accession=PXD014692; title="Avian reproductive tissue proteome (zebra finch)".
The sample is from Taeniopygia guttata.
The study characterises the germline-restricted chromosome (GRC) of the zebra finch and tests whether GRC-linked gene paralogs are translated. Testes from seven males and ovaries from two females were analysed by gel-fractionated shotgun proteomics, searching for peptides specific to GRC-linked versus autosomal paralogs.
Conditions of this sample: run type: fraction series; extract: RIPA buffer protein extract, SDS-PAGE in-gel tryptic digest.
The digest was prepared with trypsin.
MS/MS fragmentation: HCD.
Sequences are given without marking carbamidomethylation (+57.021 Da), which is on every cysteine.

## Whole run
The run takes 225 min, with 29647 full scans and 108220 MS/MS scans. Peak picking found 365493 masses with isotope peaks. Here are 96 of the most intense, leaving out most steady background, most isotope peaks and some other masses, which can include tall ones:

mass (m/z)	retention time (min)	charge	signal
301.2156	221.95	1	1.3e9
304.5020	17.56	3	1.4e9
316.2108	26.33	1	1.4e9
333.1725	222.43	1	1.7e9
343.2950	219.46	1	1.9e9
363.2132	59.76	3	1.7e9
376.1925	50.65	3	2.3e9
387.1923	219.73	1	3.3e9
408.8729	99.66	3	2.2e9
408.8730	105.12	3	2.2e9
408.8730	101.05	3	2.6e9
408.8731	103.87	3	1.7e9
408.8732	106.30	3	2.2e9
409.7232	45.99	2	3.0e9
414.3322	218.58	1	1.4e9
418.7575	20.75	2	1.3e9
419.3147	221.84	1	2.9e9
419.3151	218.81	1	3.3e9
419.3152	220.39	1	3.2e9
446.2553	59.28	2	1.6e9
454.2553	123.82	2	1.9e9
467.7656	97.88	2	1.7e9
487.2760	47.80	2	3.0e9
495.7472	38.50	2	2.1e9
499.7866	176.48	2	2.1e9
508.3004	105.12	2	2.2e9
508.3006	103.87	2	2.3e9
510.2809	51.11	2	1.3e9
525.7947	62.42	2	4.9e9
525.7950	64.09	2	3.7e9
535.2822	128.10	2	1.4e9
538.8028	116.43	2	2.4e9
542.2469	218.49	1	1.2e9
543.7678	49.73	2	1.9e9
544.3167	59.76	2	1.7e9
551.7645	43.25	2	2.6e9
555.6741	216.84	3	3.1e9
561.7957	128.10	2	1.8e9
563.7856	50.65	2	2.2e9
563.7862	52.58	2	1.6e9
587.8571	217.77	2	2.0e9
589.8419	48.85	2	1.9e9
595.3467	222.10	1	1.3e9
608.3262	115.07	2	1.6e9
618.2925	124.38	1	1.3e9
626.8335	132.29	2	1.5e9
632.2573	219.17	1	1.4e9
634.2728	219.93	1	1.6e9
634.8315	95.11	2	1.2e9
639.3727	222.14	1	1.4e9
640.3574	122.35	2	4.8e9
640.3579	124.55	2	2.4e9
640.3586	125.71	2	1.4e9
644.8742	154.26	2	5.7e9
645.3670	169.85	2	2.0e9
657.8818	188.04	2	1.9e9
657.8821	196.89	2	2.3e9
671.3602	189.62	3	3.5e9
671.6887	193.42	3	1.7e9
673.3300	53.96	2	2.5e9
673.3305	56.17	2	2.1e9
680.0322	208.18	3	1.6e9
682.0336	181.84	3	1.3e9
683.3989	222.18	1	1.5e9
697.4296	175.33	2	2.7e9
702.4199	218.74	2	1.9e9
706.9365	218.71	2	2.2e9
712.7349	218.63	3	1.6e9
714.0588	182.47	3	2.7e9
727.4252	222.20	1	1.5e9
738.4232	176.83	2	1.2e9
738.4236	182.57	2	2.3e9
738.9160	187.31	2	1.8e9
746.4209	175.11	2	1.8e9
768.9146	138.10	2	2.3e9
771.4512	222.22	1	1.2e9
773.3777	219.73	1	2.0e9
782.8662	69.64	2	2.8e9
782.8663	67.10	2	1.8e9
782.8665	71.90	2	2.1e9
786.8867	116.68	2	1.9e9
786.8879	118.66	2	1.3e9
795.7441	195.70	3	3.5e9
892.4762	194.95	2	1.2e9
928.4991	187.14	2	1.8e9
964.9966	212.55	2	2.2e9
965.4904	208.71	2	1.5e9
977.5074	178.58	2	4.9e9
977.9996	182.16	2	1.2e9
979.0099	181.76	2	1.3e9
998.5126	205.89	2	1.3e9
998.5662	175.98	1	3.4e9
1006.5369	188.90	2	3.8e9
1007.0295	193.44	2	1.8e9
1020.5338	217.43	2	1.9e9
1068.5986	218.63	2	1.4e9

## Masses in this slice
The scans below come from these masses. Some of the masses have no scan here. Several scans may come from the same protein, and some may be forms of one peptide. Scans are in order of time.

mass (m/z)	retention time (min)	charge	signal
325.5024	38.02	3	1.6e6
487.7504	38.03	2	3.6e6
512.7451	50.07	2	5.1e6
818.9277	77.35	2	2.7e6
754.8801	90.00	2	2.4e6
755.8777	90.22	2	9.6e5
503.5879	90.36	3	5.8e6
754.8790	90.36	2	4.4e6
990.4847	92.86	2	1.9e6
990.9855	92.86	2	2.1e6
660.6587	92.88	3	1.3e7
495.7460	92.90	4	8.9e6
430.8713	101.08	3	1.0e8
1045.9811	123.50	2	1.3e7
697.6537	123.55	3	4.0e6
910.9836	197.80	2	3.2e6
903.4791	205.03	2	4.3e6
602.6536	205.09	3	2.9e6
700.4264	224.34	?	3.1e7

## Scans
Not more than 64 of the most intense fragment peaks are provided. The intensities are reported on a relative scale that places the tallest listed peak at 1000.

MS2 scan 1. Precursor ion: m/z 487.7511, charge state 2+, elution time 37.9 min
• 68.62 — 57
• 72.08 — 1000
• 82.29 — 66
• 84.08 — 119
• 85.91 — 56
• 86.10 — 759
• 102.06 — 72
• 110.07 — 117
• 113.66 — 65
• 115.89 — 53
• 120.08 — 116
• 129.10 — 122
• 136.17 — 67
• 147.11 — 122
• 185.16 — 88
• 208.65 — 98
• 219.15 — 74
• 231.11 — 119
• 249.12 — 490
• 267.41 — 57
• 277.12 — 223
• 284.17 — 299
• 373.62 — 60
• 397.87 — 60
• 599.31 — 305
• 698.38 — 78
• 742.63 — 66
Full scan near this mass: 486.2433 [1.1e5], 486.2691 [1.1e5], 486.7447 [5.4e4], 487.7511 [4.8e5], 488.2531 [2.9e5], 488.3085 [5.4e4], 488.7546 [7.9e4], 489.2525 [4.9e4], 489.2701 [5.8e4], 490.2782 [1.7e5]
Putative peptide: EFVISDHK
Conf.: 0.95
Lower-ranked matches: nothing close
Protein: Coactosin-like protein (COTL1, A0A674HIF9)
Explained peaks: imm. V = 72.08, imm. K-NH3 = 84.08, imm. L/I = 86.10, a1 = 102.06, imm. H = 110.07, imm. F = 120.08, y1-H2O = 129.10, y1 = 147.11, a2 = 249.12, b2 = 277.12, y2 = 284.17, y5 = 599.31, y6 = 698.38

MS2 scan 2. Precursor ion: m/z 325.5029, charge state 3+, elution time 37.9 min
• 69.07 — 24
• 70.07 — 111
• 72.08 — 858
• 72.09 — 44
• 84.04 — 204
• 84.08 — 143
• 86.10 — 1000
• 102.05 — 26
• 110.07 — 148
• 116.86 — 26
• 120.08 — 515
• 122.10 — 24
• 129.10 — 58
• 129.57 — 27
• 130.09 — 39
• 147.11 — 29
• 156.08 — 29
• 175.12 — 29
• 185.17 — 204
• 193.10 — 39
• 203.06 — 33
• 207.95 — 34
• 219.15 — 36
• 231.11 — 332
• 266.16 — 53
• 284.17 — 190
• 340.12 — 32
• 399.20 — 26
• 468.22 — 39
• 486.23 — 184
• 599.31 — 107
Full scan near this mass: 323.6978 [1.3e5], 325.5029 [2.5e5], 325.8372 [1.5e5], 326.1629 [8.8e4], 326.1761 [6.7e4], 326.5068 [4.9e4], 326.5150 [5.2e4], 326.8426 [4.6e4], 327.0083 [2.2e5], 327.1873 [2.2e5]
Same neutral mass as scan 1, in a different charge state and at about the same time. The peaks in common include that scan's y1, y2 and y5.
Putative peptide: EFVISDHK
Conf.: 0.99
Lower-ranked matches: nothing close
Protein: Coactosin-like protein (COTL1, A0A674HIF9)
Explained peaks: imm. V = 72.08, imm. E-H2O = 84.04, imm. K-NH3 = 84.08, imm. L/I = 86.10, a1 = 102.05, imm. H = 110.07, imm. F = 120.08, y1-H2O = 129.10, y1-NH3 = 130.09, y1 = 147.11, int(SD) = 203.06, y2-H2O = 266.16, y2 = 284.17, int(SDH) = 340.12, y3 = 399.20, y4-H2O = 468.22, y4 = 486.23, y5 = 599.31

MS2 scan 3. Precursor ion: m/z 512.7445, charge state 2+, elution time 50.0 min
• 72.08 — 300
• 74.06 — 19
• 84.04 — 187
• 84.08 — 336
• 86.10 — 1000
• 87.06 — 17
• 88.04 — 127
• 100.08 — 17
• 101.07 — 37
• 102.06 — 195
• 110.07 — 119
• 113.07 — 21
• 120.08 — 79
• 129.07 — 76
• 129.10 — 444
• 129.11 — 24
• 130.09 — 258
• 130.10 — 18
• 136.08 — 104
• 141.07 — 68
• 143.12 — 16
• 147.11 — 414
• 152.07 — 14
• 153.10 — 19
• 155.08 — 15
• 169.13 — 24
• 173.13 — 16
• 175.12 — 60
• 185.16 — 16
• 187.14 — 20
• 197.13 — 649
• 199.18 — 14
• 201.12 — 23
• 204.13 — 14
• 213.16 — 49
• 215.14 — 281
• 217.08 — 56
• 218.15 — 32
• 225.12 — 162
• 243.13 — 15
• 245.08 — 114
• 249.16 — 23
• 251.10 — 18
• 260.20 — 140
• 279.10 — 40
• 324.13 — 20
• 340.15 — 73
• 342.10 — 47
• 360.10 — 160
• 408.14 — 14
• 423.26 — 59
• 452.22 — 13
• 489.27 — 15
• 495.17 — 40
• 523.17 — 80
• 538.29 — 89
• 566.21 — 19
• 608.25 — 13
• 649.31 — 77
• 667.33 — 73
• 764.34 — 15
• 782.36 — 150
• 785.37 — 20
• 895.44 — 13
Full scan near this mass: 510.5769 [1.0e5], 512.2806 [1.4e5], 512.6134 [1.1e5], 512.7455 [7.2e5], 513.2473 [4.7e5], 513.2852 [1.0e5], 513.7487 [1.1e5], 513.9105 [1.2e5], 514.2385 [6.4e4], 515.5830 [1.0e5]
Putative peptide: ELDEDYIK
Conf.: 0.99
Lower-ranked matches: nothing close
Protein: Coactosin-like protein (COTL1, A0A674HIF9)
Explained peaks: imm. E-H2O = 84.04, imm. K-NH3 = 84.08, imm. L/I = 86.10, imm. D = 88.04, a1 = 102.06, y1-H2O = 129.10, y1-NH3 = 130.09, imm. Y = 136.08, y1 = 147.11, a2 = 215.14, int(DE-CO) = 217.08, b2-H2O = 225.12, b2 = 243.13, int(DE) = 245.08, int(DY-CO) = 251.10, y2 = 260.20, int(DY) = 279.10, b3-H2O = 340.15, int(DED-H2O) = 342.10, int(DED) = 360.10, int(EDY) = 408.14, y3 = 423.26, int(DEDY) = 523.17, y4 = 538.29, y5-H2O = 649.31, y5 = 667.33, y6-H2O = 764.34, y6 = 782.36, y7 = 895.44

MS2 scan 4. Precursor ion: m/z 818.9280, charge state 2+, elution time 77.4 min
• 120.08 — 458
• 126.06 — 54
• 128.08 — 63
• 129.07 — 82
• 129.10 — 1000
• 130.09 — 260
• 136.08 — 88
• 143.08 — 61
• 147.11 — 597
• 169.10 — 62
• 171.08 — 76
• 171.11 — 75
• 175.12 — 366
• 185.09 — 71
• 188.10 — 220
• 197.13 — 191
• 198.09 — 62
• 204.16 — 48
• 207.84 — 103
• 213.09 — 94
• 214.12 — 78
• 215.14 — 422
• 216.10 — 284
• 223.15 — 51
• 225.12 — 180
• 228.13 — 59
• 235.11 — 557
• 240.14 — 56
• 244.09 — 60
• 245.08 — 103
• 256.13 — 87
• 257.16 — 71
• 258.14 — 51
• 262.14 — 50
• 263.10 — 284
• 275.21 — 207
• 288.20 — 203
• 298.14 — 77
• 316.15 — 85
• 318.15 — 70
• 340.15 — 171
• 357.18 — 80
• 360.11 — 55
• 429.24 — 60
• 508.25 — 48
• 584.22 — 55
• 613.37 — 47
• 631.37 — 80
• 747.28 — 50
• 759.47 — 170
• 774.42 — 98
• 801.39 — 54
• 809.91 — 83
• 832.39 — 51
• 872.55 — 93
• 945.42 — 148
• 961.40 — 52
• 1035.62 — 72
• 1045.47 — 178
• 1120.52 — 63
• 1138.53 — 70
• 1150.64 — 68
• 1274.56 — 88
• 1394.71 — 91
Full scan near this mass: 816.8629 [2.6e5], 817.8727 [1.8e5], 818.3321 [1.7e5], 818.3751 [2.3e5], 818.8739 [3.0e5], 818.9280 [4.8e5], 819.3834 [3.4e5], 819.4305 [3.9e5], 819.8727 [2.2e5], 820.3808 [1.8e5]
Relative to scan 3, the neutral mass is about 612.37 Da heavier. The peaks in common include scan 3's y1. Moved by the same mass: that scan's y2 to 872.55 (y7 here), y3 to 1035.62 (y8 here), y4 to 1150.64 (y9 here), y6 to 1394.71 (y11 here).
Putative peptide: ELDEDYIKNELKK
Conf.: 0.99
Lower-ranked matches: nothing close
Protein: Coactosin-like protein (COTL1, A0A674HIF9)
Explained peaks: y1-H2O = 129.10, y1-NH3 = 130.09, imm. Y = 136.08, y1 = 147.11, a2 = 215.14, b2-H2O = 225.12, y2 = 275.21, b3-H2O = 340.15, int(NEL) = 357.18, b5-H2O = 584.22, y5-H2O = 613.37, y5 = 631.37, b6-H2O = 747.28, y6 = 759.47, p-H2O²⁺ = 809.91, y7 = 872.55, y8 = 1035.62, b9 = 1120.52, y9 = 1150.64, y11 = 1394.71

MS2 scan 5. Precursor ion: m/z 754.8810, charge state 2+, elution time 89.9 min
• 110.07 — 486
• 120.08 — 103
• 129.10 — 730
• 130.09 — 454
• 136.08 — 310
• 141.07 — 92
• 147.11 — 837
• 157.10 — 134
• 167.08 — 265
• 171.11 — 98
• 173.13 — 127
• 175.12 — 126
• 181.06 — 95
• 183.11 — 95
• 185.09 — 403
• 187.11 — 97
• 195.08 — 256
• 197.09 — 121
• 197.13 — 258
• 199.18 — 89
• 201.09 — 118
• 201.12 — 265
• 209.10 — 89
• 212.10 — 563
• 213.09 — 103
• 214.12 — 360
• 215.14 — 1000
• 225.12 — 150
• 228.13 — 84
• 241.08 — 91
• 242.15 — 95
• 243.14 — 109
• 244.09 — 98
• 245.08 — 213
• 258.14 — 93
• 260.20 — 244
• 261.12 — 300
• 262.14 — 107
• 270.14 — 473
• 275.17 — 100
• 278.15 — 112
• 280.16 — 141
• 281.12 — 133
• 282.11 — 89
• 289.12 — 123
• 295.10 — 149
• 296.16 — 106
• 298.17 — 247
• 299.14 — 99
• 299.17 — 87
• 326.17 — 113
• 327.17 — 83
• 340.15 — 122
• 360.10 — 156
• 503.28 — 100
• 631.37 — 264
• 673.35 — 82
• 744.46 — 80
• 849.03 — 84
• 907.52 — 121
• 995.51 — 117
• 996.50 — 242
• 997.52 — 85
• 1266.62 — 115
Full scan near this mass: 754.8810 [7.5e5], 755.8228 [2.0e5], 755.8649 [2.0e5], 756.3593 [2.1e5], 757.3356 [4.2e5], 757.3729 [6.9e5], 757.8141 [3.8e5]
Compared with scan 4, the neutral mass is about 128.09 Da lighter. Recurring here: that scan's y1. Moved by the same mass: that scan's y5 to 503.28 (y4 here), y6 to 631.37 (y5 here), y7 to 744.46 (y6 here), y8 to 907.52 (y7 here), y11 to 1266.62 (y10 here).
Putative peptide: ELDEDYIKNELK
Conf.: 0.99
Lower-ranked matches: nothing close
Protein: Coactosin-like protein (COTL1, A0A674HIF9)
Explained peaks: y1-H2O = 129.10, y1-NH3 = 130.09, imm. Y = 136.08, y1 = 147.11, a2 = 215.14, b2-H2O = 225.12, b2 = 243.14, y2 = 260.20, b3-H2O = 340.15, int(DED) = 360.10, y4 = 503.28, y5 = 631.37, y6 = 744.46, y7 = 907.52, y10 = 1266.62

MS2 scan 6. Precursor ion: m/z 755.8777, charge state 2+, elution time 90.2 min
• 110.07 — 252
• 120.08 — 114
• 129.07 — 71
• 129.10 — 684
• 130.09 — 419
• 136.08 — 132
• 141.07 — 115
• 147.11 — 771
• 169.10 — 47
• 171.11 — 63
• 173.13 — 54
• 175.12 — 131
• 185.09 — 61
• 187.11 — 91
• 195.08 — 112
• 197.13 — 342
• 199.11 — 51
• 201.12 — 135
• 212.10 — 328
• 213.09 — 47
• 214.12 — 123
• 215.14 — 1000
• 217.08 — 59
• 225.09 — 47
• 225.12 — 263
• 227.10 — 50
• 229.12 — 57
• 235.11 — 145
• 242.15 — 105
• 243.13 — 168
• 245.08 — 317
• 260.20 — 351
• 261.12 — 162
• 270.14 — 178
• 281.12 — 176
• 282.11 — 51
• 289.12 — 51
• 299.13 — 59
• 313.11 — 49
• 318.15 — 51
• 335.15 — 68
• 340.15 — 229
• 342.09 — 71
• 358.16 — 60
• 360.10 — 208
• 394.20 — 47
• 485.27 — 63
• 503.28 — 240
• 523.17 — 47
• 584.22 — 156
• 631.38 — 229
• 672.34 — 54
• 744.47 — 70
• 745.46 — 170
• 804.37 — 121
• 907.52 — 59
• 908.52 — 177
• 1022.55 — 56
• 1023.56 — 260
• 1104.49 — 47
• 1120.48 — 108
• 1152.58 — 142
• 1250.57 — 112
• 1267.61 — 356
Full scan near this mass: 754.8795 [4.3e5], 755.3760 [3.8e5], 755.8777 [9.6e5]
Putative peptide: ELDEDYIKNELK isolated at M+2
Conf.: 0.99
Lower-ranked matches: nothing close
Protein: Coactosin-like protein (COTL1, A0A674HIF9)
Explained peaks: y1-H2O = 129.10, y1-NH3 = 130.09, imm. Y = 136.08, y1 = 147.11, int(LD-CO) = 201.12, a2 = 215.14, int(DE-CO) = 217.08, b2-H2O = 225.12, int(LD) = 229.12, b2 = 243.13, int(DE) = 245.08, y2 = 260.20, b3-H2O = 340.15, int(DED-H2O) = 342.09, b3 = 358.16, int(DED) = 360.10, y4-H2O = 485.27, y4 = 503.28, int(DEDY) = 523.17, b5-H2O = 584.22, y5 = 631.38, y6 = 744.47, y7 = 907.52, y7+i = 908.52, y8 = 1022.55, y8+i = 1023.56

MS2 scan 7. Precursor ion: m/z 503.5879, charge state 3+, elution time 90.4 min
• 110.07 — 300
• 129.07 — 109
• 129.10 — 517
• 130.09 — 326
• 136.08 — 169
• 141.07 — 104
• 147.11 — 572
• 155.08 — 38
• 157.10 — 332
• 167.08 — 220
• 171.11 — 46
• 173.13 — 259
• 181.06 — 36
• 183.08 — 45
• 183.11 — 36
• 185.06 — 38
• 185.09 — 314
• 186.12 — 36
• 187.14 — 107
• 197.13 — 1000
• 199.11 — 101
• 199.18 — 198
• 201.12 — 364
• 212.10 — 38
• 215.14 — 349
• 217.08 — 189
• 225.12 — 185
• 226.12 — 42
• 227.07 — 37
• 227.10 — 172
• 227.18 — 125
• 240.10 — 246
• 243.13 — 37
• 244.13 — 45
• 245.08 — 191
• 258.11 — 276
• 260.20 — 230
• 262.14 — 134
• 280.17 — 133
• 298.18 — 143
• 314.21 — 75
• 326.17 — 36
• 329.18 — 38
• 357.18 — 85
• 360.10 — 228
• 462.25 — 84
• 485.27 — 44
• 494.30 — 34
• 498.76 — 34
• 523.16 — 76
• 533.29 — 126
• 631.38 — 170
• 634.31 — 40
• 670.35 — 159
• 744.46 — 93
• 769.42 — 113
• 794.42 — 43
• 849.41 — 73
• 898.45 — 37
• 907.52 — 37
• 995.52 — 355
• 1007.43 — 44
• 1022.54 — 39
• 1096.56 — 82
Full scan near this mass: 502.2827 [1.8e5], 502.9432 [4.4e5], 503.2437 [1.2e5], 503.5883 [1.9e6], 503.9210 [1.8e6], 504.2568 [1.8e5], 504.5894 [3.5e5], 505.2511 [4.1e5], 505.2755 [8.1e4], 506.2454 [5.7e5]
The same neutral mass as scan 5, in a different charge state and at about the same time. The peaks in common include that scan's b2, y1, y2, y5, y6 and y7.
Putative peptide: ELDEDYIKNELK
Conf.: 0.99
Lower-ranked matches: nothing close
Protein: Coactosin-like protein (COTL1, A0A674HIF9)
Explained peaks: y1-H2O = 129.10, y1-NH3 = 130.09, imm. Y = 136.08, y1 = 147.11, a2 = 215.14, b2-H2O = 225.12, b2 = 243.13, y2 = 260.20, int(NEL) = 357.18, int(DED) = 360.10, y4-H2O = 485.27, int(DEDY) = 523.16, y5 = 631.38, y6 = 744.46, y7 = 907.52, y8 = 1022.54

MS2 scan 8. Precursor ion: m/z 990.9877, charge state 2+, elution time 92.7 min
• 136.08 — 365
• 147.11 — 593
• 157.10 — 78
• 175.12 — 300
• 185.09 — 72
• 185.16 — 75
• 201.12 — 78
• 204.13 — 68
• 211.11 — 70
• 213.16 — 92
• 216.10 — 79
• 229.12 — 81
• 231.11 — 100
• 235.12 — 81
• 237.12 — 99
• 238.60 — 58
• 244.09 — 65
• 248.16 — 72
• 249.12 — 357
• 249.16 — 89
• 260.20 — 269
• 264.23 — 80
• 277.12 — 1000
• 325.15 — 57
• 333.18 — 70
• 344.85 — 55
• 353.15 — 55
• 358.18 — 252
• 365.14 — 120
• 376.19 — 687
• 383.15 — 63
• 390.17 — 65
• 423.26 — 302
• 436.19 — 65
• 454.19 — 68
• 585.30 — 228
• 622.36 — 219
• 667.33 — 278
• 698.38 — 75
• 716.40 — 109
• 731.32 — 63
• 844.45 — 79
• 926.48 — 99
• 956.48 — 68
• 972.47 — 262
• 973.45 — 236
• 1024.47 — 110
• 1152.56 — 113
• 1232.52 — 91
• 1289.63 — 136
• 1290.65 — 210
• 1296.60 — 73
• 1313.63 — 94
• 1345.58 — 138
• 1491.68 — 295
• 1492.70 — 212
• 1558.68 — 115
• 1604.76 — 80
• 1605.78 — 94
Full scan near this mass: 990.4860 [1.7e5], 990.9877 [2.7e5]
Putative peptide: EFVISDHKELDEDYIK isolated at M+1
Conf.: 0.99
Lower-ranked matches: nothing close
Protein: Coactosin-like protein (COTL1, A0A674HIF9)
Explained peaks: imm. Y = 136.08, y1 = 147.11, int(VI-CO) = 185.16, int(VI) = 213.16, int(LD) = 229.12, a2 = 249.12, y2 = 260.20, b2 = 277.12, b3-H2O = 358.18, b3 = 376.19, y3 = 423.26, y5 = 667.33, b8 = 956.48, y8 = 1024.47, y9 = 1152.56, y10 = 1289.63, b11-NH3 = 1296.60, b11 = 1313.63, y12 = 1491.68, y13 = 1604.76

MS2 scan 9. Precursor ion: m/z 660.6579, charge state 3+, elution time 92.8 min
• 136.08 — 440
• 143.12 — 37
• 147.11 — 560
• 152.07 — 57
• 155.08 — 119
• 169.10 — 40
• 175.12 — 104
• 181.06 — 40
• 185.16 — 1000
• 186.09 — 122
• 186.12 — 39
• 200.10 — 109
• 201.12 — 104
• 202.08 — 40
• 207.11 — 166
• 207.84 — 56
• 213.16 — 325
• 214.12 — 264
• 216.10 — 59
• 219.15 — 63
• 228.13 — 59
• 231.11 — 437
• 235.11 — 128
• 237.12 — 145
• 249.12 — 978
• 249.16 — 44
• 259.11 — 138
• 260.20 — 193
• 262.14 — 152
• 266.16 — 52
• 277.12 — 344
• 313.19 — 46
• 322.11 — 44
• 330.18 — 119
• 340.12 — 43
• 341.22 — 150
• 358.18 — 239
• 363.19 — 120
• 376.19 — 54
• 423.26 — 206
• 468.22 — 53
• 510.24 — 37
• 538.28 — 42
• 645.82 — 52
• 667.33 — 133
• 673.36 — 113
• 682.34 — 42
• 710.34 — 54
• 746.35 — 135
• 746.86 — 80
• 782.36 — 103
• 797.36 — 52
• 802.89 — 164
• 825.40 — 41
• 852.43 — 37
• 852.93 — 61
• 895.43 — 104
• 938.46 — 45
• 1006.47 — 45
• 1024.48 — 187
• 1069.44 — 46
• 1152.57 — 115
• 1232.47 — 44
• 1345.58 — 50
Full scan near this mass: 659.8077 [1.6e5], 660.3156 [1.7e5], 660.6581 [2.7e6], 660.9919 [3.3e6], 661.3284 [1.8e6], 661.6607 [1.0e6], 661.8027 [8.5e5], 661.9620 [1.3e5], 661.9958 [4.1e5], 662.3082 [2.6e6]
Compared with scan 3, the neutral mass is about 955.48 Da heavier. The peaks in common include scan 3's y1, y2, y3, y4, y5, y6 and y7.
Putative peptide: EFVISDHKELDEDYIK
Conf.: 0.99
Lower-ranked matches: nothing close
Protein: Coactosin-like protein (COTL1, A0A674HIF9)
Explained peaks: imm. Y = 136.08, y1 = 147.11, int(VI-CO) = 185.16, int(IS) = 201.12, int(VI) = 213.16, a2 = 249.12, b2-H2O = 259.11, y2 = 260.20, int(HK) = 266.16, b2 = 277.12, int(SDH-H2O) = 322.11, int(SDH) = 340.12, b3-H2O = 358.18, b3 = 376.19, y3 = 423.26, int(SDHK) = 468.22, y4 = 538.28, y5 = 667.33, y12²⁺ = 746.35, y6 = 782.36, y13²⁺ = 802.89, y14²⁺ = 852.43, y14²⁺+i = 852.93, y7 = 895.43, b8-H2O = 938.46, y8-H2O = 1006.47, y8 = 1024.48, y9 = 1152.57

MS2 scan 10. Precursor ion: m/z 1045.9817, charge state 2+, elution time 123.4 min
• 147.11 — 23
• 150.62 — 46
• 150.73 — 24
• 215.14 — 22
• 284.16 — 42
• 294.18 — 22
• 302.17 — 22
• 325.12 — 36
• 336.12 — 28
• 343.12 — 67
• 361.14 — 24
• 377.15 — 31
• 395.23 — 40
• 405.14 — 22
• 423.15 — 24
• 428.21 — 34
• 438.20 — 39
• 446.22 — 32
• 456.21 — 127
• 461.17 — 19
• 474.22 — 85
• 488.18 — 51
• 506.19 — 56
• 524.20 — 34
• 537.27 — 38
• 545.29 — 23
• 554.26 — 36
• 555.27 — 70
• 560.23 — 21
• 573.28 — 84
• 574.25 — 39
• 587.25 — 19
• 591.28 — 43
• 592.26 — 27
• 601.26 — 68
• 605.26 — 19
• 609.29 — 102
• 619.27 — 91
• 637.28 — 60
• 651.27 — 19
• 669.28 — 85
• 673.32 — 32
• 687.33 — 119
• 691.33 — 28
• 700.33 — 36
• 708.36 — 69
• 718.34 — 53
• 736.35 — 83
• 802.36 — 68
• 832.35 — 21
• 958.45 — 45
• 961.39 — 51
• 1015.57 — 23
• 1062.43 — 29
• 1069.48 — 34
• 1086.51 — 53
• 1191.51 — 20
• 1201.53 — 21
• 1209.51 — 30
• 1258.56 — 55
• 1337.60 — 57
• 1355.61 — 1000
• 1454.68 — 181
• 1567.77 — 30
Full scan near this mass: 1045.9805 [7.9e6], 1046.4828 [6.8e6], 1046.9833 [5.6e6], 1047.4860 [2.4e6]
Putative peptide: YN[+0.9840]GSTIVPGDQGVDYETFK
Conf.: 0.95
Lower-ranked matches: nothing close
Protein: Coactosin-like protein (COTL1, A0A674HIF9)
Explained peaks: y1 = 147.11, int(TI) = 215.14, int(STI-H2O) = 284.16, y2 = 294.18, int(STI) = 302.17, b3 = 336.12, int(N[+0.9840]GST) = 361.14, y3 = 395.23, b4-H2O = 405.14, b4 = 423.15, b5-H2O = 506.19, b5 = 524.20, int(PGDQGV) = 554.26, y10-H2O²⁺ = 592.26, a6 = 609.29, b6-H2O = 619.27, b6 = 637.28, y5 = 687.33, a7 = 708.36, b7-H2O = 718.34, b7 = 736.35, y6 = 802.36, y8 = 958.45, y9-NH3 = 1069.48, y9 = 1086.51, y10 = 1201.53, y11 = 1258.56, y12-H2O = 1337.60, y12 = 1355.61, y13 = 1454.68, y14 = 1567.77

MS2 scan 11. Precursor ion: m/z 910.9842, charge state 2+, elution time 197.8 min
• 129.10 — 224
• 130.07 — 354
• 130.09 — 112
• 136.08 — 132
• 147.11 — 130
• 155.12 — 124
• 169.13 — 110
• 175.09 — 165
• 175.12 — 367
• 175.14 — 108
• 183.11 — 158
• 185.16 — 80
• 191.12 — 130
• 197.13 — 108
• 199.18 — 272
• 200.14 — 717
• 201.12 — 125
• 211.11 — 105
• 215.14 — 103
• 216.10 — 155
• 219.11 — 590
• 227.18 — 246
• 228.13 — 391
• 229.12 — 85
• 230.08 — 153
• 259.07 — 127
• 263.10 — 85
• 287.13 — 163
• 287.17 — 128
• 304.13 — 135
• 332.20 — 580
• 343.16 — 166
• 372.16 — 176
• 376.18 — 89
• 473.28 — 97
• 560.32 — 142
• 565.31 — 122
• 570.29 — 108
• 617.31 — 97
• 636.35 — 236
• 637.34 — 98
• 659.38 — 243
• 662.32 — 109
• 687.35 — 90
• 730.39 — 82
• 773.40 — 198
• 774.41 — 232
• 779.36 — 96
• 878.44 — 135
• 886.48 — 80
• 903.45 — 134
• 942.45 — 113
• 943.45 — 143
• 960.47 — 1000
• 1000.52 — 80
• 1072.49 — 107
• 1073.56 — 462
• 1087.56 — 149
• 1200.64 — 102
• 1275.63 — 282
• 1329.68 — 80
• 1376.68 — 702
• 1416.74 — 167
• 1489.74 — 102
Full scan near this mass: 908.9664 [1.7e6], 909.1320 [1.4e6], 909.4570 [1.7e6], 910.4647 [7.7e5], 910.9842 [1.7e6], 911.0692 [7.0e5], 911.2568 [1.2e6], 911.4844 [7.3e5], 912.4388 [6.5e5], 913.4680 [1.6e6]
Putative peptide: FALITW[+15.9949]IGEDVSGLQR
Conf.: 0.90
Lower-ranked matches: nothing close
Protein: Coactosin-like protein (COTL1, A0A674HIF9)
Explained peaks: y1 = 175.12, a2 = 191.12, int(IT-H2O) = 197.13, int(LI-CO) = 199.18, int(IT) = 215.14, b2 = 219.11, int(LI) = 227.18, int(TW[+15.9949]) = 304.13, b3 = 332.20, y4 = 473.28, y5 = 560.32, y6 = 659.38, b6-H2O = 730.39, y7 = 774.41, y8 = 903.45, y9-H2O = 942.45, y9-NH3 = 943.45, y9 = 960.47, y10 = 1073.56, y11 = 1275.63, y12 = 1376.68

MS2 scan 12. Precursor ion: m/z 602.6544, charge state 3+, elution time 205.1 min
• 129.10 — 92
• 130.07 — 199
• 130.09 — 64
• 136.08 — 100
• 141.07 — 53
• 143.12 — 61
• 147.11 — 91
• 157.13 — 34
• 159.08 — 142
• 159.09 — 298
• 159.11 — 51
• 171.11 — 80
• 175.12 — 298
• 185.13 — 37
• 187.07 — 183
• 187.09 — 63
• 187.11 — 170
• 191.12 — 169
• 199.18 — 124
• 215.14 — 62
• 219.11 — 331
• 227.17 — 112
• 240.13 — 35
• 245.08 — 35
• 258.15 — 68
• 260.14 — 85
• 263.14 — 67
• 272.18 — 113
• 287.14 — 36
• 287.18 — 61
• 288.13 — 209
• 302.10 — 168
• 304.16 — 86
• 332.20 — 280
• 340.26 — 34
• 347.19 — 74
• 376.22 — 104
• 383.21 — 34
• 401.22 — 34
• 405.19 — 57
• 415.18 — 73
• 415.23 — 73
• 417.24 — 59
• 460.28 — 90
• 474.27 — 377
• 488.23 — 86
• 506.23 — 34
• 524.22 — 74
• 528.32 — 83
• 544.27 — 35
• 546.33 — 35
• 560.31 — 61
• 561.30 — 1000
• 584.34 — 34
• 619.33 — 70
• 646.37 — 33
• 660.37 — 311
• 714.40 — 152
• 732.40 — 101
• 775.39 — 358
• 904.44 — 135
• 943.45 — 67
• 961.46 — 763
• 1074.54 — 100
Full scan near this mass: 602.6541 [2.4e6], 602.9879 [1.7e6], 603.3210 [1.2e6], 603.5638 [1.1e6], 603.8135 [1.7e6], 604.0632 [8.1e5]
Relative to scan 11, this peptide measures about 15.01 Da lighter. Shared peaks include scan 11's b2, b3 and y1.
Putative peptide: FALITWIGEDVSGLQ[+0.9840]R
Conf.: 0.99
Lower-ranked matches: nothing close
Protein: Coactosin-like protein (COTL1, A0A674HIF9)
Explained peaks: int(IG-CO) = 143.12, int(AL-CO) = 157.13, int(GE-CO) = 159.08, imm. W = 159.09, int(VS-CO) = 159.11, int(IG) = 171.11, y1 = 175.12, int(AL) = 185.13, int(GE) = 187.07, int(VS) = 187.11, a2 = 191.12, int(LI-CO) = 199.18, int(IT) = 215.14, b2 = 219.11, int(LI) = 227.17, int(SGL-H2O) = 240.13, int(ED) = 245.08, int(SGL) = 258.15, int(TW-CO) = 260.14, y2-NH3 = 287.14, int(TW) = 288.13, int(GED) = 302.10, y2 = 304.16, b3 = 332.20, int(ITW-H2O) = 383.21, int(ITW) = 401.22, int(IGED) = 415.18, y3 = 417.24, y4 = 474.27, b5-H2O = 528.32, y5-NH3 = 544.27, b5 = 546.33, y5 = 561.30, y6 = 660.37, b6-H2O = 714.40, b6 = 732.40, y7 = 775.39, y8 = 904.44, y9-H2O = 943.45, y9 = 961.46, y10 = 1074.54

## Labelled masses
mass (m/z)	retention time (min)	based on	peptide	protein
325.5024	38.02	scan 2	EFVISDHK	COTL1
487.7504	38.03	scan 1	EFVISDHK	COTL1
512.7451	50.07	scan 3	ELDEDYIK	COTL1
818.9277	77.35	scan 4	ELDEDYIKNELKK	COTL1
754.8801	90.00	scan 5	ELDEDYIKNELK	COTL1
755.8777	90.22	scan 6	ELDEDYIKNELK isolated at M+2	COTL1
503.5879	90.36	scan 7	ELDEDYIKNELK	COTL1
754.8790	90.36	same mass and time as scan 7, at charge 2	ELDEDYIKNELK	COTL1
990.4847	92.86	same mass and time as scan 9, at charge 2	EFVISDHKELDEDYIK	COTL1
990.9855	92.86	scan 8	EFVISDHKELDEDYIK isolated at M+1	COTL1
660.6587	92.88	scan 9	EFVISDHKELDEDYIK	COTL1
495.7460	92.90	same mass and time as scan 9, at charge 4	EFVISDHKELDEDYIK	COTL1
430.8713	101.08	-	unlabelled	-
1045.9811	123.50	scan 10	YN[+0.9840]GSTIVPGDQGVDYETFK	COTL1
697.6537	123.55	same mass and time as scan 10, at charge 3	YN[+0.9840]GSTIVPGDQGVDYETFK	COTL1
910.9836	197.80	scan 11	FALITW[+15.9949]IGEDVSGLQR	COTL1
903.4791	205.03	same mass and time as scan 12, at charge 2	FALITWIGEDVSGLQ[+0.9840]R	COTL1
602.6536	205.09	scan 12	FALITWIGEDVSGLQ[+0.9840]R	COTL1
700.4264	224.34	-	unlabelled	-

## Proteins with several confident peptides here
- Scans 1, 2, 3, 4, 5, 6, 7, 8, 9, 10, 11 and 12: 7 peptides of Coactosin-like protein (COTL1, A0A674HIF9). These scans cover residues 320-338, 365-380 and 400-420 of its 431 residues.